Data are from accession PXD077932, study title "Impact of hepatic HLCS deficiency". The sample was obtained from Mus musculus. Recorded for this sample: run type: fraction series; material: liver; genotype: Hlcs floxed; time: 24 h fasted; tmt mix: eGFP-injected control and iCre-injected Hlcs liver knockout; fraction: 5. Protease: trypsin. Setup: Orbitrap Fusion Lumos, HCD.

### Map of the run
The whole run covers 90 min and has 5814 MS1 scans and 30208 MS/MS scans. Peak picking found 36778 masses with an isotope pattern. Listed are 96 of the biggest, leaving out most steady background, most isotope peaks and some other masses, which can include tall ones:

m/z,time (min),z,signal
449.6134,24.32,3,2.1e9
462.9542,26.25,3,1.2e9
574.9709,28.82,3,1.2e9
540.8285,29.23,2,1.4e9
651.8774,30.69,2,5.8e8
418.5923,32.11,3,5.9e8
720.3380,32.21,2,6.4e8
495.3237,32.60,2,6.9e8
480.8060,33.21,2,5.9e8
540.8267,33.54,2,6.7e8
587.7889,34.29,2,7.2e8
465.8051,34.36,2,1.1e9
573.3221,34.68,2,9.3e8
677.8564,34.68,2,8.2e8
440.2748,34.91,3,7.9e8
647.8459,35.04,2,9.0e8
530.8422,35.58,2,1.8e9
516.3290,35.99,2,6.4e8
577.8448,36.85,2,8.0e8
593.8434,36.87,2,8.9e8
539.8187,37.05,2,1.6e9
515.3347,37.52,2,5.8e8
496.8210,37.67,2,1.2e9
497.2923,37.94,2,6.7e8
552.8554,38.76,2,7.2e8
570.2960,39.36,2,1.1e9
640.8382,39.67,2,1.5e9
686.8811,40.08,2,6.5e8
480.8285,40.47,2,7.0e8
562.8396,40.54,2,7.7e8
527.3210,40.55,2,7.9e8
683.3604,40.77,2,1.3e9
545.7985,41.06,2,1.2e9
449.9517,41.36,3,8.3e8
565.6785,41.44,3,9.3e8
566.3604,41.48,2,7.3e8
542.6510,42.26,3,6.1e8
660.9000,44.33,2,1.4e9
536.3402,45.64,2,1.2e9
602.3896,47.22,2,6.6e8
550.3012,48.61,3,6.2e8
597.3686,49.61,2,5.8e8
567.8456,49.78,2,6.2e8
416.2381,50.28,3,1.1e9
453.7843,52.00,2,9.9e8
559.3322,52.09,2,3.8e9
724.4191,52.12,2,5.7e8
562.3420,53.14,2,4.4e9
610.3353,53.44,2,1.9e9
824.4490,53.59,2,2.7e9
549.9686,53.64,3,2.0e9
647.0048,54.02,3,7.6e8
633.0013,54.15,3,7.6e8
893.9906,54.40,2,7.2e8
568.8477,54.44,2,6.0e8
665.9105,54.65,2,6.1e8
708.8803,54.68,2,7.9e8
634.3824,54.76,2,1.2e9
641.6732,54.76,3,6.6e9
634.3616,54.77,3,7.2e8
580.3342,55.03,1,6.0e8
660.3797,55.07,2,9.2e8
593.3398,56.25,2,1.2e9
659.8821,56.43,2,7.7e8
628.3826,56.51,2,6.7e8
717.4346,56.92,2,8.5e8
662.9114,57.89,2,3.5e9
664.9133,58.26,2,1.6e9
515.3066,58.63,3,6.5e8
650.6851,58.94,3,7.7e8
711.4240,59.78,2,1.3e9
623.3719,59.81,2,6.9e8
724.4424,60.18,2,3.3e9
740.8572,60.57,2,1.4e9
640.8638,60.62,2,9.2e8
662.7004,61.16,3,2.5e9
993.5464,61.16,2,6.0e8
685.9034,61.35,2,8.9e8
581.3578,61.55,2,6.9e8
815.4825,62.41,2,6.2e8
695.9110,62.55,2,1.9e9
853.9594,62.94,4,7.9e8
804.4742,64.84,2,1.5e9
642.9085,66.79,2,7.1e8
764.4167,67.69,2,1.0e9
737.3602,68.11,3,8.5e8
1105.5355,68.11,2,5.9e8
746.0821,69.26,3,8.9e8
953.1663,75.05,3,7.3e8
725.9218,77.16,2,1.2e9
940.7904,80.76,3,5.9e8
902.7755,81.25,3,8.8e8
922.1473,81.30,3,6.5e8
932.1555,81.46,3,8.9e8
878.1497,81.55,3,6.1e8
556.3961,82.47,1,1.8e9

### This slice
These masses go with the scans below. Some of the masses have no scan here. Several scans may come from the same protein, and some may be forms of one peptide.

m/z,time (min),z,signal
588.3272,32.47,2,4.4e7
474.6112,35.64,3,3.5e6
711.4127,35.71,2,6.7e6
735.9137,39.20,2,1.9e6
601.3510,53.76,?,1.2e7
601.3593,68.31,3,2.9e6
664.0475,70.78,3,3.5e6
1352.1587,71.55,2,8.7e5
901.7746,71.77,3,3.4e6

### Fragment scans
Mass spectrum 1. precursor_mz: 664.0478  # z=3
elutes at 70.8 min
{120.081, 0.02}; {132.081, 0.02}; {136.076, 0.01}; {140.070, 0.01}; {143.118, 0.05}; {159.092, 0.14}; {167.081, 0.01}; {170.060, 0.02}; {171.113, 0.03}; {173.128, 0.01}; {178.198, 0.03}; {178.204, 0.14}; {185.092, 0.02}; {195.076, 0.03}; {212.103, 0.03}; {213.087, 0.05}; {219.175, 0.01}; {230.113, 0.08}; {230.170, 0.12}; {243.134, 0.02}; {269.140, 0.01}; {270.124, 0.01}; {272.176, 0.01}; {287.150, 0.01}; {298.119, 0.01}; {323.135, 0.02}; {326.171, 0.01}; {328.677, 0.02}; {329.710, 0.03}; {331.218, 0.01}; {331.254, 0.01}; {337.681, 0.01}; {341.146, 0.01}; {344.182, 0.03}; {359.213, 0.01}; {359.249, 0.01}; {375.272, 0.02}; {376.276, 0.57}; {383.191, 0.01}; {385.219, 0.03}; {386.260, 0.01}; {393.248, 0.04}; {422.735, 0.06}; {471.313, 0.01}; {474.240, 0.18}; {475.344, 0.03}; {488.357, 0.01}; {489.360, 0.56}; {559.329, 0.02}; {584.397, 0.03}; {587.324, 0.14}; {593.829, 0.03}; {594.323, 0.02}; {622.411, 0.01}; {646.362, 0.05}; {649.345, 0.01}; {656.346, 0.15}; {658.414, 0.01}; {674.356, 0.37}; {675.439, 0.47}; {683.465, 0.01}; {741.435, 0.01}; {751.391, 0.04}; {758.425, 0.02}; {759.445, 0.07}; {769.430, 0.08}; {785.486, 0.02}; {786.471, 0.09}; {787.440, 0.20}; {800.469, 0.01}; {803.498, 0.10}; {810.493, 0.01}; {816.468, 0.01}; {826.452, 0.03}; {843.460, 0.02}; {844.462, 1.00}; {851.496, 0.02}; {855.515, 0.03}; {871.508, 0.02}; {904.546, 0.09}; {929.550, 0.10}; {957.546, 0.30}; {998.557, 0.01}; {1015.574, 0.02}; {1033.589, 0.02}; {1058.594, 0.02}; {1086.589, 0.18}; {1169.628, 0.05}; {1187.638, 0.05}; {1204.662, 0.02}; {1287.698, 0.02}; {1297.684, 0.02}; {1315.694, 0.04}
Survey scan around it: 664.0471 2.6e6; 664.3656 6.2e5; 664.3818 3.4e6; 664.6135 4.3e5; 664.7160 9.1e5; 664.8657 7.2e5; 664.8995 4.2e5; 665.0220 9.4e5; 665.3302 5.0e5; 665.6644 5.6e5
Ranking:
1. (tmt)-EDLSLGLETQWLK(tmt) (confidence 50%)
2. (tmt)-EDISLGLETQWLK(tmt) (confidence 50%)
Leucine and isoleucine cannot be told apart here.
Source protein: Intercellular adhesion molecule 1 (Icam1, P13597)
Annotated peaks under the best match: 143.12 int. LG-CO | 159.09 imm W | 171.11 int. LG | 212.10 int. TQ-H2O | 230.11 int. TQ | 230.17 tag ion | 243.13 int. LE | 326.17 int. LET-H2O | 329.71 y3-NH3^2 | 331.22 a1 | 344.18 int. LET | 359.21 b1 | 359.25 y1-NH3 | 376.28 y1 | 474.24 b2 | 489.36 y2 | 559.33 a3 | 587.32 b3 | 646.36 a4 | 656.35 b4-H2O | 658.41 y3-NH3 | 674.36 b4 | 675.44 y3 | 759.45 a5 | 769.43 b5-H2O | 785.49 y4-H2O | 786.47 y4-NH3 | 787.44 b5 | 803.50 y4 | 816.47 y12^2 | 826.45 b6-H2O | 844.46 b6 | 904.55 y5 | 929.55 a7 | 957.55 b7 | 1015.57 y6-H2O | 1033.59 y6 | 1058.59 a8 | 1086.59 b8 | 1169.63 b9-H2O | 1187.64 b9 | 1287.70 a10 | 1297.68 b10-H2O | 1315.69 b10

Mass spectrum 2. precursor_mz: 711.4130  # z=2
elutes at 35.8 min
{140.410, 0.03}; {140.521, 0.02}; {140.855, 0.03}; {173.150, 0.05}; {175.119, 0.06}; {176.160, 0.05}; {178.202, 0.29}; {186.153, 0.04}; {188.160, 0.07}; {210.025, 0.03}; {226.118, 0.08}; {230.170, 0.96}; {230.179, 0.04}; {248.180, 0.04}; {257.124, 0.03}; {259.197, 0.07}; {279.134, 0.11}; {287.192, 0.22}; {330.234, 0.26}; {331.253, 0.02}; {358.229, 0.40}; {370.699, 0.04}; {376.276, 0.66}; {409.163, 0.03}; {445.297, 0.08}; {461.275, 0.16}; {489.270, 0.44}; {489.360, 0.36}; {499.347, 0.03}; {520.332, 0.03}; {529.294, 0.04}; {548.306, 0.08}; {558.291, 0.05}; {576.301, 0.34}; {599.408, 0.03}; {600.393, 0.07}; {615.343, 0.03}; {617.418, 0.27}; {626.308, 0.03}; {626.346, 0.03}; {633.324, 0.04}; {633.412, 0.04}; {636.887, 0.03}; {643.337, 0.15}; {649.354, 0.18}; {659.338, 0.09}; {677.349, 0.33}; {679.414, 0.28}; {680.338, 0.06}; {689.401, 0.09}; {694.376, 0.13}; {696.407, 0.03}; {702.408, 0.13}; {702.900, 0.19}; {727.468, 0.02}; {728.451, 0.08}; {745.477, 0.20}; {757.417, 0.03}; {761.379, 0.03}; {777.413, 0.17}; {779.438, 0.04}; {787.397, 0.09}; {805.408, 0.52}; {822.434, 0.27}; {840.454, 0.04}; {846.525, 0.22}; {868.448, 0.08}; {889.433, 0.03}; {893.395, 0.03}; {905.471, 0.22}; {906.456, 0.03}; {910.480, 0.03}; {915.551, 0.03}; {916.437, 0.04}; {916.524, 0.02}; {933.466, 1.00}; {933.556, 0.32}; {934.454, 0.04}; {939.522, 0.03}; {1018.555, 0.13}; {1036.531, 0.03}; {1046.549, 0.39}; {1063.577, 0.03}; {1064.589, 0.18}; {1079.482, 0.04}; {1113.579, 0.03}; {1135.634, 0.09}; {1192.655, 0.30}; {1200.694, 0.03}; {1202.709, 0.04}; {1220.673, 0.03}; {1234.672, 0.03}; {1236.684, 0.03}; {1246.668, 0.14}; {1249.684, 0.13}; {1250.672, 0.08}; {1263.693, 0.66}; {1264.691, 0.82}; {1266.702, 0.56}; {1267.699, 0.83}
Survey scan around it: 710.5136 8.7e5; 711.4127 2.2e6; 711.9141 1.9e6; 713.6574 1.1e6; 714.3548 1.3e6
Ranking:
1. (tmt)-GAMSTQQIK(tmt) (confidence 99%)
Source protein: Alanine--tRNA ligase, cytoplasmic (Aars1, Q8BGQ7)
Annotated peaks: 230.17 tag ion | 257.12 int. QQ | 259.20 a1 | 287.19 b1 | 330.23 a2 | 358.23 b2 | 376.28 y1 | 461.28 a3 | 489.27 b3 | 489.36 y2 | 548.31 a4 | 558.29 b4-H2O | 576.30 b4 | 599.41 y3-H2O | 600.39 y3-NH3 | 617.42 y3 | 649.35 a5 | 659.34 b5-H2O | 677.35 b5 | 702.41 precursor-H2O^2 | 702.90 precursor-NH3^2 | 727.47 y4-H2O | 728.45 y4-NH3 | 745.48 y4 | 777.41 a6 | 787.40 b6-H2O | 805.41 b6 | 846.53 y5 | 905.47 a7 | 915.55 y6-H2O | 916.44 b7-NH3 | 916.52 y6-NH3 | 933.47 b7 | 933.56 y6 | 1018.56 a8 | 1046.55 b8 | 1064.59 y7 | 1135.63 y8

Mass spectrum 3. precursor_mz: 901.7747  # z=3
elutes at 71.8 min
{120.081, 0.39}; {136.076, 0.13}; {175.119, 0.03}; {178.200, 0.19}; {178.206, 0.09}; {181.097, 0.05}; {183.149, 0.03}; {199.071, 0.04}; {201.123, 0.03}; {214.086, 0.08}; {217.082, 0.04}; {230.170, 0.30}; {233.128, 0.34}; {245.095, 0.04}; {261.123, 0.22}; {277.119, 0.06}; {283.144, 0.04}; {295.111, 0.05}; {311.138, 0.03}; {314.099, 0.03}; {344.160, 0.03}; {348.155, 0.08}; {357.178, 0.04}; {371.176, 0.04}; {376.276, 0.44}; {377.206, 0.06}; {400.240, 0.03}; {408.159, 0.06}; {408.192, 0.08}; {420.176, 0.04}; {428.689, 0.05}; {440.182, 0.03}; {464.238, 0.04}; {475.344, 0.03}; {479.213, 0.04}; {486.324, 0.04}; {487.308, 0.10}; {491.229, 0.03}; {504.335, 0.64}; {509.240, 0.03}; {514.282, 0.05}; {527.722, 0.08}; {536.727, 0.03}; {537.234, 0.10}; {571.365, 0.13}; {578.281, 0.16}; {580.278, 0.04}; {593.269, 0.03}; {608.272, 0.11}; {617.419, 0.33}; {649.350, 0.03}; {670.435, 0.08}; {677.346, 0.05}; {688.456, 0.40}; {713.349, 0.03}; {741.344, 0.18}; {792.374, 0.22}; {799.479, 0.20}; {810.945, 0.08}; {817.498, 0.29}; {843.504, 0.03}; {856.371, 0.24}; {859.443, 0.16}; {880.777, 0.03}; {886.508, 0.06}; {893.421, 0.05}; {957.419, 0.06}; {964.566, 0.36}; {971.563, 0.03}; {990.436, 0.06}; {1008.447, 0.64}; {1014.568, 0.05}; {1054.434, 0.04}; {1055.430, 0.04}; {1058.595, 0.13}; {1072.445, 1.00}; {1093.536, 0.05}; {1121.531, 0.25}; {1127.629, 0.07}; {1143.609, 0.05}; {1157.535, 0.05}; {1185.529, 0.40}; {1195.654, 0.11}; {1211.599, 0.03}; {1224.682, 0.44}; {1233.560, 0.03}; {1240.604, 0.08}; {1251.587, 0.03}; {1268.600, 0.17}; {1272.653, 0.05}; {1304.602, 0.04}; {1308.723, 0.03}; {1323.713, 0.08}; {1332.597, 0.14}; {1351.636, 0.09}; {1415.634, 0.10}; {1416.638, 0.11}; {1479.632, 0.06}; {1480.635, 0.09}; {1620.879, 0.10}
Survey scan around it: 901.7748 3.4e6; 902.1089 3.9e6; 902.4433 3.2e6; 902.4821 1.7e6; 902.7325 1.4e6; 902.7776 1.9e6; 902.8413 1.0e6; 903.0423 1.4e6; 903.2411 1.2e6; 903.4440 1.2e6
Ranking:
1. (tmt)-M(ox)SNYDTDLFM(ox)PYFEAIQK(tmt) (confidence 99%)
Source protein: Alanine--tRNA ligase, cytoplasmic (Aars1, Q8BGQ7)
Annotated peaks: 120.08 imm F | 136.08 imm Y | 199.07 int. DT-H2O | 217.08 int. DT | 230.17 tag ion | 233.13 int. PY-CO | 245.10 int. M(ox)P | 261.12 int. PY | 277.12 int. FE | 283.14 int. YF-CO | 295.11 int. FM(ox) | 311.14 int. YF | 348.16 int. FEA | 376.28 y1 | 377.21 b1 | 400.24 b2-CH4SO | 408.16 int. M(ox)PY | 408.19 int. LFM(ox) | 440.18 int. YFE | 464.24 b2 | 486.32 y2-H2O | 487.31 y2-NH3 | 504.34 y2 | 514.28 b3-CH4SO | 537.23 int. PYFE | 578.28 b3 | 608.27 int. PYFEA | 617.42 y3 | 677.35 b4-CH4SO | 688.46 y4 | 713.35 a4 | 741.34 b4 | 792.37 b5-CH4SO | 817.50 y5 | 856.37 b5 | 893.42 b6-CH4SO | 957.42 b6 | 964.57 y6 | 1008.45 b7-CH4SO | 1054.43 b7-H2O | 1055.43 b7-H2O isotope | 1072.45 b7 | 1121.53 b8-CH4SO | 1127.63 y7 | 1157.54 a8 | 1185.53 b8 | 1224.68 y8 | 1268.60 b9-CH4SO | 1304.60 a9 | 1332.60 b9 | 1415.63 b10-CH4SO | 1416.64 b10-CH4SO isotope | 1479.63 b10 | 1480.64 b10 isotope

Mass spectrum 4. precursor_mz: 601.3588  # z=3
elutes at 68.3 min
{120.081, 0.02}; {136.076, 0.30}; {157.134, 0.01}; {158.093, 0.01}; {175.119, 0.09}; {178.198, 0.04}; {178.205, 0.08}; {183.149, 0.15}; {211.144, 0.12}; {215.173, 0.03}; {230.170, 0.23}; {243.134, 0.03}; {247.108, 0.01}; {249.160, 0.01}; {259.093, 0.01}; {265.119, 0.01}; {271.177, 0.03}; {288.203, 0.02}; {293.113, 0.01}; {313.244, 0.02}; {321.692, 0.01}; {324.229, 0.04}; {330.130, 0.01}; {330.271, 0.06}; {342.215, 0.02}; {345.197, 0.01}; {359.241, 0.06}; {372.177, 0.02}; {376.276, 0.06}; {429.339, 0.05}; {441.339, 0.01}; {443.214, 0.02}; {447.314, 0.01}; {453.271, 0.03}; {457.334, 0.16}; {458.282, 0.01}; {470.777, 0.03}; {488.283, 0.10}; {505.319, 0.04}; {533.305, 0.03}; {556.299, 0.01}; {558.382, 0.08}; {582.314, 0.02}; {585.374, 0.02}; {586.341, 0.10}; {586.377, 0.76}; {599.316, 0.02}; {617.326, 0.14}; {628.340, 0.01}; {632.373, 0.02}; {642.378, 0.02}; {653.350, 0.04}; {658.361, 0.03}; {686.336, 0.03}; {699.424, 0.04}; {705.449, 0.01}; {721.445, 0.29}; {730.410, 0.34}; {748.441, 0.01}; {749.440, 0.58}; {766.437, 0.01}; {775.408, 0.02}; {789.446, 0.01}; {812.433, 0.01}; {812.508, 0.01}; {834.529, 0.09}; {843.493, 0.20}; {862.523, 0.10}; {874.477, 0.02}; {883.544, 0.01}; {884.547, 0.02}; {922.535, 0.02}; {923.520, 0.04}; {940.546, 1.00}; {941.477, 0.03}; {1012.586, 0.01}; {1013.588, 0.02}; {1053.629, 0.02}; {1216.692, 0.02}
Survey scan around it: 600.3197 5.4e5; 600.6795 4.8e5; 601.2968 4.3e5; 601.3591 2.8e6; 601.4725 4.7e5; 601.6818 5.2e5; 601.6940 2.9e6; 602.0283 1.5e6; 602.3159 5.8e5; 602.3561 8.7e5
Ranking:
1. K(tmt)VEYIPLLEEALR (confidence 98%)
Source protein: Acyl-CoA synthetase short-chain family member 3, mitochondrial (Acss3, Q14DH7)
Annotated peaks: 136.08 imm Y | 158.09 y1-NH3 | 175.12 y1 | 183.15 int. IP-CO | 211.14 int. IP | 230.17 tag ion | 243.13 int. LE | 259.09 int. EE | 265.12 int. EY-CO | 271.18 y2-NH3 | 288.20 y2 | 293.11 int. EY | 324.23 int. IPL | 330.13 int. EEA | 330.27 a1 | 342.22 y3-NH3 | 359.24 y3 | 372.18 int. LEE | 429.34 a2 | 443.21 int. LEEA | 453.27 int. PLLE | 457.33 b2 | 470.78 y8^2 | 488.28 y4 | 558.38 a3 | 582.31 int. PLLEE | 586.38 b3 | 599.32 y5-H2O | 617.33 y5 | 653.35 int. PLLEEA | 721.45 a4 | 730.41 y6 | 749.44 b4 | 834.53 a5 | 843.49 y7 | 862.52 b5 | 922.54 y8-H2O | 923.52 y8-NH3 | 940.55 y8 | 1053.63 y9 | 1216.69 y10

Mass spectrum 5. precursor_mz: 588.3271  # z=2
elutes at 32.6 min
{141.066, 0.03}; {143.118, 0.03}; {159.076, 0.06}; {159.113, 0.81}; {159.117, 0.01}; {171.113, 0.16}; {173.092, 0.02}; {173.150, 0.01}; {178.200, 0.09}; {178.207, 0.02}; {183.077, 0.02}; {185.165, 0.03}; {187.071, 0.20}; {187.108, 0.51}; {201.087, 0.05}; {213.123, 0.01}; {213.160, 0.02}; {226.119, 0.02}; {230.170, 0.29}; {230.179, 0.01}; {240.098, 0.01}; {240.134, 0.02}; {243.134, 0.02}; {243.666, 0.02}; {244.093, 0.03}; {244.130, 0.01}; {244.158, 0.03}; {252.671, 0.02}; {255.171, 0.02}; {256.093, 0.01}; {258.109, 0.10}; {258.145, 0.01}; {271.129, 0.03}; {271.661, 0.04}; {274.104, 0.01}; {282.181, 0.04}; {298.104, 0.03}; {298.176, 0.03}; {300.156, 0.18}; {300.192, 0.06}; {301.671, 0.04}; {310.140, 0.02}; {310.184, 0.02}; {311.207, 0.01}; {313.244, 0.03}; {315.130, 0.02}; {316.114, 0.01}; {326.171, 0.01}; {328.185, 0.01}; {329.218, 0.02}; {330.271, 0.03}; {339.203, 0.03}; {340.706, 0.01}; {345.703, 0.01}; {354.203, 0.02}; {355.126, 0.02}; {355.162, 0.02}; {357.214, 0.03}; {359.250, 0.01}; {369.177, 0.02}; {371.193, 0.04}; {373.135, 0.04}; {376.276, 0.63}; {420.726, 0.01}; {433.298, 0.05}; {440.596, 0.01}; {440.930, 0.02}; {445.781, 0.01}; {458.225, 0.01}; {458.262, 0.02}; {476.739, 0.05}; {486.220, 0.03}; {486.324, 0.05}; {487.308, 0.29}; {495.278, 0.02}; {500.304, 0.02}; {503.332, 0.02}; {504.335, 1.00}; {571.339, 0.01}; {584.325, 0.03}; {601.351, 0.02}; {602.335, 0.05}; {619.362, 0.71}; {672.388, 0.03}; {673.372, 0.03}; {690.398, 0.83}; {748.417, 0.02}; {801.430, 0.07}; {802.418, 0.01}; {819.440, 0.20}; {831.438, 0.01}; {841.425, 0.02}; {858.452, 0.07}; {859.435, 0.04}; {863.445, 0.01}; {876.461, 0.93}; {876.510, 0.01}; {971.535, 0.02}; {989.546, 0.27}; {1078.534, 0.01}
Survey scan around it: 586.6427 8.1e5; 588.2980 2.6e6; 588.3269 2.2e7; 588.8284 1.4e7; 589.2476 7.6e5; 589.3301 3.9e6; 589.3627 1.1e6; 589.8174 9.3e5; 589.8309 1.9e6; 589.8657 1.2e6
Ranking:
1. SVLGEADQK(tmt) (confidence 99%)
Source protein: Alanine--tRNA ligase, cytoplasmic (Aars1, Q8BGQ7)
Annotated peaks: 143.12 int. LG-CO | 159.08 int. GE-CO | 159.11 a2 | 171.11 int. LG | 173.09 int. EA-CO | 183.08 int. EA-H2O | 185.17 int. VL-CO | 187.07 int. GE | 187.11 b2 | 201.09 int. EA | 213.16 int. VL | 230.17 tag ion | 240.10 int. GEA-H2O | 244.09 int. DQ | 258.11 int. GEA | 282.18 b3-H2O | 298.10 int. EAD-H2O | 300.16 int. LGE | 300.19 b3 | 315.13 int. ADQ | 316.11 int. EAD | 329.22 a4 | 339.20 b4-H2O | 345.70 y4^2 | 357.21 b4 | 359.25 y1-NH3 | 371.19 int. LGEA | 373.14 int. GEAD | 376.28 y1 | 486.32 y2-H2O | 487.31 y2-NH3 | 495.28 y7^2 | 504.34 y2 | 601.35 y3-H2O | 602.34 y3-NH3 | 619.36 y3 | 672.39 y4-H2O | 673.37 y4-NH3 | 690.40 y4 | 801.43 y5-H2O | 802.42 y5-NH3 | 819.44 y5 | 858.45 y6-H2O | 859.44 y6-NH3 | 876.46 y6 | 971.54 y7-H2O | 989.55 y7

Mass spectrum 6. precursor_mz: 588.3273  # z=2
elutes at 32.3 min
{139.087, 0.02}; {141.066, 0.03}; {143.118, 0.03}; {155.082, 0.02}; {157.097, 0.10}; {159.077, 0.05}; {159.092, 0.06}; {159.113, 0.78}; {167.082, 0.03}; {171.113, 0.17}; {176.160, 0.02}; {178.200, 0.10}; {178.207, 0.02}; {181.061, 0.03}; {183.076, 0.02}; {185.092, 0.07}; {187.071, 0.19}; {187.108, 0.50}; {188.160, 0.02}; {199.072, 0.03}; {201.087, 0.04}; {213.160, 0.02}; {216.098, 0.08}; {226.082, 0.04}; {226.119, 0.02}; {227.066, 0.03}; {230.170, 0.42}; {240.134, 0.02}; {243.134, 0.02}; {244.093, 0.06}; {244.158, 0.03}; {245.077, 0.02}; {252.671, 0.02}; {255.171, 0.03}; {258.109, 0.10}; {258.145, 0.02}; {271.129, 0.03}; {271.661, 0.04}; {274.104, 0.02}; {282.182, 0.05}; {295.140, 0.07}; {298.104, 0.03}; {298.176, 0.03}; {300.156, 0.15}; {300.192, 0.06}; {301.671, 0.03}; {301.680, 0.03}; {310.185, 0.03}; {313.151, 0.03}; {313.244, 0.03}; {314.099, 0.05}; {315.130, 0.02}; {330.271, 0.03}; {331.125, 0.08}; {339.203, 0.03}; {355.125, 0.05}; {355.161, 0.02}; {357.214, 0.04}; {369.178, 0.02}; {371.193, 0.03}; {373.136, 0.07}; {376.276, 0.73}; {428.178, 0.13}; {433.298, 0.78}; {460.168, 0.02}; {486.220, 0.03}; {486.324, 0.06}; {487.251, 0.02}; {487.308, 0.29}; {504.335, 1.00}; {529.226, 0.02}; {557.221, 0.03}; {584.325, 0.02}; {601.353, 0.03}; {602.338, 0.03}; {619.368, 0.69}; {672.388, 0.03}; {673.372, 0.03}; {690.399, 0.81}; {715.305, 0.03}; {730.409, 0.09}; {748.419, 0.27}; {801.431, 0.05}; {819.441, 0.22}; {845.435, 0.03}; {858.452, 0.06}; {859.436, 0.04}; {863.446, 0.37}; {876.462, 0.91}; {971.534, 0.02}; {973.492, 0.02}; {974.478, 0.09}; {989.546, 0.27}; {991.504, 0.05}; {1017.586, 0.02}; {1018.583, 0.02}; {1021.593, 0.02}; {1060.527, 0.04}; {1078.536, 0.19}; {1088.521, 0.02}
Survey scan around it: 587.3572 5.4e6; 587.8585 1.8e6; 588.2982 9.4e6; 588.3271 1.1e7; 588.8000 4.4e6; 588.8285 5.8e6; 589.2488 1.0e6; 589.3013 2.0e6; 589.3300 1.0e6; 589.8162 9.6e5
Same precursor as scan 5 and at about the same time. Shared peaks include scan 5's b4, y1, y2, y3, y4, y5, y6 and y7.
Ranking:
1. SVLGEADQK(tmt) (confidence 99%)
Source protein: Alanine--tRNA ligase, cytoplasmic (Aars1, Q8BGQ7)
Annotated peaks: 143.12 int. LG-CO | 159.08 int. GE-CO | 159.11 a2 | 171.11 int. LG | 183.08 int. EA-H2O | 187.07 int. GE | 187.11 b2 | 201.09 int. EA | 213.16 int. VL | 216.10 int. DQ-CO | 230.17 tag ion | 244.09 int. DQ | 258.11 int. GEA | 282.18 b3-H2O | 300.16 int. LGE | 300.19 b3 | 315.13 int. ADQ | 339.20 b4-H2O | 357.21 b4 | 371.19 int. LGEA | 373.14 int. GEAD | 376.28 y1 | 486.32 y2-H2O | 487.31 y2-NH3 | 504.34 y2 | 601.35 y3-H2O | 602.34 y3-NH3 | 619.37 y3 | 672.39 y4-H2O | 673.37 y4-NH3 | 690.40 y4 | 801.43 y5-H2O | 819.44 y5 | 858.45 y6-H2O | 859.44 y6-NH3 | 876.46 y6 | 971.53 y7-H2O | 989.55 y7

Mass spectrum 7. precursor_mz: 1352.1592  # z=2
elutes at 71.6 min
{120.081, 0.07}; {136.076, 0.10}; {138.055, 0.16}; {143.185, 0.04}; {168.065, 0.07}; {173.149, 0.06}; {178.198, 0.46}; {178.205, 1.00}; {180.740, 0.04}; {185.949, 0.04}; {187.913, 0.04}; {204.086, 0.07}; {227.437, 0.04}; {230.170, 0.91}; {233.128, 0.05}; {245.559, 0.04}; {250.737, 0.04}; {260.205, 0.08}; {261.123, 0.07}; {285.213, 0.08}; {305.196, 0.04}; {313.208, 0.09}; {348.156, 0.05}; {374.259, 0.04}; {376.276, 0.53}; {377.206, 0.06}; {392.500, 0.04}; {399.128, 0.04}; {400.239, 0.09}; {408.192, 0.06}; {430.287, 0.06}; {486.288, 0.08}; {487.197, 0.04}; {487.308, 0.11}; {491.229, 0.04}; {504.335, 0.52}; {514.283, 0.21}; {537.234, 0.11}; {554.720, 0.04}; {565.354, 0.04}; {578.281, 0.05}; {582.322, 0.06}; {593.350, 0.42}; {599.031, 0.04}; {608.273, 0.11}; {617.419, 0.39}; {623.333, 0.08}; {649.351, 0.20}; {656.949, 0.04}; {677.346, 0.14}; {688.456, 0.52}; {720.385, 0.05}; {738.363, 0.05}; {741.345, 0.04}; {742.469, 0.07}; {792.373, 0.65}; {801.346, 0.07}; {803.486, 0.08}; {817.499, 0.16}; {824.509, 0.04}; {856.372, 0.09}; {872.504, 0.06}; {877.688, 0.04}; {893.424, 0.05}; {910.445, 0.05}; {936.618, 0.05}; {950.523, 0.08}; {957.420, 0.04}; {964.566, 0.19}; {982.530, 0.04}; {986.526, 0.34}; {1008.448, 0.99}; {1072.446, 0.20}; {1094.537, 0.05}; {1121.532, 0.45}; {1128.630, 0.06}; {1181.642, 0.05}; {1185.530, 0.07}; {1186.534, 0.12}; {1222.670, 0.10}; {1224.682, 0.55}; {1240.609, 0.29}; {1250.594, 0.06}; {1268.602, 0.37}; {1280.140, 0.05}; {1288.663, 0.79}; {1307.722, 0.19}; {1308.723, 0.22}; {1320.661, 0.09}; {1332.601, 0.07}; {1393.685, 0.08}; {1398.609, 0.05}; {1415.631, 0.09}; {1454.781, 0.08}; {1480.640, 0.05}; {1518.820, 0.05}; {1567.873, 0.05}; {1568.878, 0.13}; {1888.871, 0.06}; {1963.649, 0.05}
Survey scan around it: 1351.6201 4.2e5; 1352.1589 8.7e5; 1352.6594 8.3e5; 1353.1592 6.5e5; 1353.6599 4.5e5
The same neutral mass as scan 3, in a different charge state and at about the same time. Shared peaks include scan 3's b9, y1, y2, y3, y4, y5, y6 and y8.
Ranking:
1. (tmt)-M(ox)SNYDTDLFM(ox)PYFEAIQK(tmt) (confidence 99%)
Source protein: Alanine--tRNA ligase, cytoplasmic (Aars1, Q8BGQ7)
Annotated peaks: 120.08 imm F | 136.08 imm Y | 230.17 tag ion | 348.16 int. FEA | 376.28 y1 | 377.21 b1 | 400.24 b2-CH4SO | 408.19 int. LFM(ox) | 487.31 y2-NH3 | 504.34 y2 | 514.28 b3-CH4SO | 537.23 int. PYFE | 578.28 b3 | 608.27 int. PYFEA | 617.42 y3 | 677.35 b4-CH4SO | 688.46 y4 | 741.35 b4 | 792.37 b5-CH4SO | 817.50 y5 | 856.37 b5 | 893.42 b6-CH4SO | 957.42 b6 | 964.57 y6 | 1008.45 b7-CH4SO | 1072.45 b7 | 1121.53 b8-CH4SO | 1185.53 b8 | 1224.68 y8 | 1268.60 b9-CH4SO | 1307.72 y9-CH4SO | 1308.72 y9-CH4SO isotope | 1332.60 b9 | 1415.63 b10-CH4SO | 1454.78 y10-CH4SO | 1567.87 y11-CH4SO

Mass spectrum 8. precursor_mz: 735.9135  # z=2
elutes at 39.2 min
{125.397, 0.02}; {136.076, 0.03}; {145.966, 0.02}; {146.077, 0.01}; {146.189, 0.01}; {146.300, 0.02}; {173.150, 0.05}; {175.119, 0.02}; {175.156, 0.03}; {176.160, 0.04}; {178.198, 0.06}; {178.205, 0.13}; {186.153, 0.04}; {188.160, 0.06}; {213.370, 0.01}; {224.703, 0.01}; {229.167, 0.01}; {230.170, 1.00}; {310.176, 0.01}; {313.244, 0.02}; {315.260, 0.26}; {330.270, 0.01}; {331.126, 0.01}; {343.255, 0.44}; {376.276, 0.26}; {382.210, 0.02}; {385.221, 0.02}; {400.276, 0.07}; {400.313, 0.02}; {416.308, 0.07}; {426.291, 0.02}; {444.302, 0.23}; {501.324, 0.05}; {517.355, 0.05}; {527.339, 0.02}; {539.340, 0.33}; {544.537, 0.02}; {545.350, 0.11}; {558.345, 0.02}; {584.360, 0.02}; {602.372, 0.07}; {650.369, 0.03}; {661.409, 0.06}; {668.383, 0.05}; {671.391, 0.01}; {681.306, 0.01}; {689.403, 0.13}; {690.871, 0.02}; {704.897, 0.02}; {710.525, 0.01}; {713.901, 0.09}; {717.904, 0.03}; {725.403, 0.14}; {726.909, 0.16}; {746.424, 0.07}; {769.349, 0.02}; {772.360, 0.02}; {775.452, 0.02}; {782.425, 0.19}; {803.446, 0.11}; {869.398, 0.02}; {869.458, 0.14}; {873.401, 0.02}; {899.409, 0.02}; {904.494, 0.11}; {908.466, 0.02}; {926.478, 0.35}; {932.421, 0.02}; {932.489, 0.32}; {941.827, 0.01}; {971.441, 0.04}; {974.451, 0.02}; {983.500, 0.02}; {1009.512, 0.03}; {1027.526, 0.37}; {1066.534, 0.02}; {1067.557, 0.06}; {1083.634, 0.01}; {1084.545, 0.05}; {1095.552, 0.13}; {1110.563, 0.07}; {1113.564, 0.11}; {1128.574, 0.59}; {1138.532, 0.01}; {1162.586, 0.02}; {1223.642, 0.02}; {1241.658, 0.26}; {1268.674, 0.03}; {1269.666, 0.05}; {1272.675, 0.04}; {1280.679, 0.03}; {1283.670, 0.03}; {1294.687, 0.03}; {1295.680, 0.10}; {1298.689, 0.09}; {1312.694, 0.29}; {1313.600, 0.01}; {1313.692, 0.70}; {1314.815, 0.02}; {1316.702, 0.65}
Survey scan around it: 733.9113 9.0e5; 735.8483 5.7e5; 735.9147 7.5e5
Ranking:
1. (tmt)-LTTGSGGEYK(tmt) (confidence 99%)
Source protein: Acyl-CoA synthetase short-chain family member 3, mitochondrial (Acss3, Q14DH7)
Annotated peaks: 136.08 imm Y | 230.17 tag ion | 315.26 a1 | 331.13 int. SGGE | 343.26 b1 | 376.28 y1 | 416.31 a2 | 426.29 b2-H2O | 444.30 b2 | 517.36 a3 | 527.34 b3-H2O | 539.34 y2 | 545.35 b3 | 584.36 b4-H2O | 602.37 b4 | 650.37 y3-H2O | 661.41 a5 | 668.38 y3 | 671.39 b5-H2O | 689.40 b5 | 725.40 y4 | 726.91 precursor-H2O^2 | 746.42 b6 | 775.45 a7 | 782.43 y5 | 803.45 b7 | 869.46 y6 | 904.49 a8 | 908.47 y7-H2O | 926.48 y7 | 932.49 b8 | 1009.51 y8-H2O | 1027.53 y8 | 1067.56 a9 | 1095.55 b9 | 1110.56 y9-H2O | 1128.57 y9

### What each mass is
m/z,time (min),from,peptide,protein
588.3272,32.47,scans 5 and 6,SVLGEADQK(tmt),Aars1
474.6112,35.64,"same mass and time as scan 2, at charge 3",(tmt)-GAMSTQQIK(tmt),Aars1
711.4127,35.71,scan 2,(tmt)-GAMSTQQIK(tmt),Aars1
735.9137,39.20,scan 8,(tmt)-LTTGSGGEYK(tmt),Acss3
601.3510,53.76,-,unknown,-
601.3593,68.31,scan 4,K(tmt)VEYIPLLEEALR,Acss3
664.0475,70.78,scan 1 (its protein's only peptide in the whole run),(tmt)-EDLSLGLETQWLK(tmt) (I or L uncertain),Icam1 (rests on one peptide)
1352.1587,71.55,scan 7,(tmt)-M(ox)SNYDTDLFM(ox)PYFEAIQK(tmt),Aars1
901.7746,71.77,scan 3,(tmt)-M(ox)SNYDTDLFM(ox)PYFEAIQK(tmt),Aars1

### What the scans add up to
- Scans 2, 3, 5, 6 and 7: 3 peptides of Alanine--tRNA ligase, cytoplasmic (Aars1, Q8BGQ7). These scans cover residues 255-272, 617-625 and 642-650 of its 968 residues.
- Scans 4 and 8: 2 peptides of Acyl-CoA synthetase short-chain family member 3, mitochondrial (Acss3, Q14DH7). These scans cover residues 49-58 and 226-238 of its 682 residues.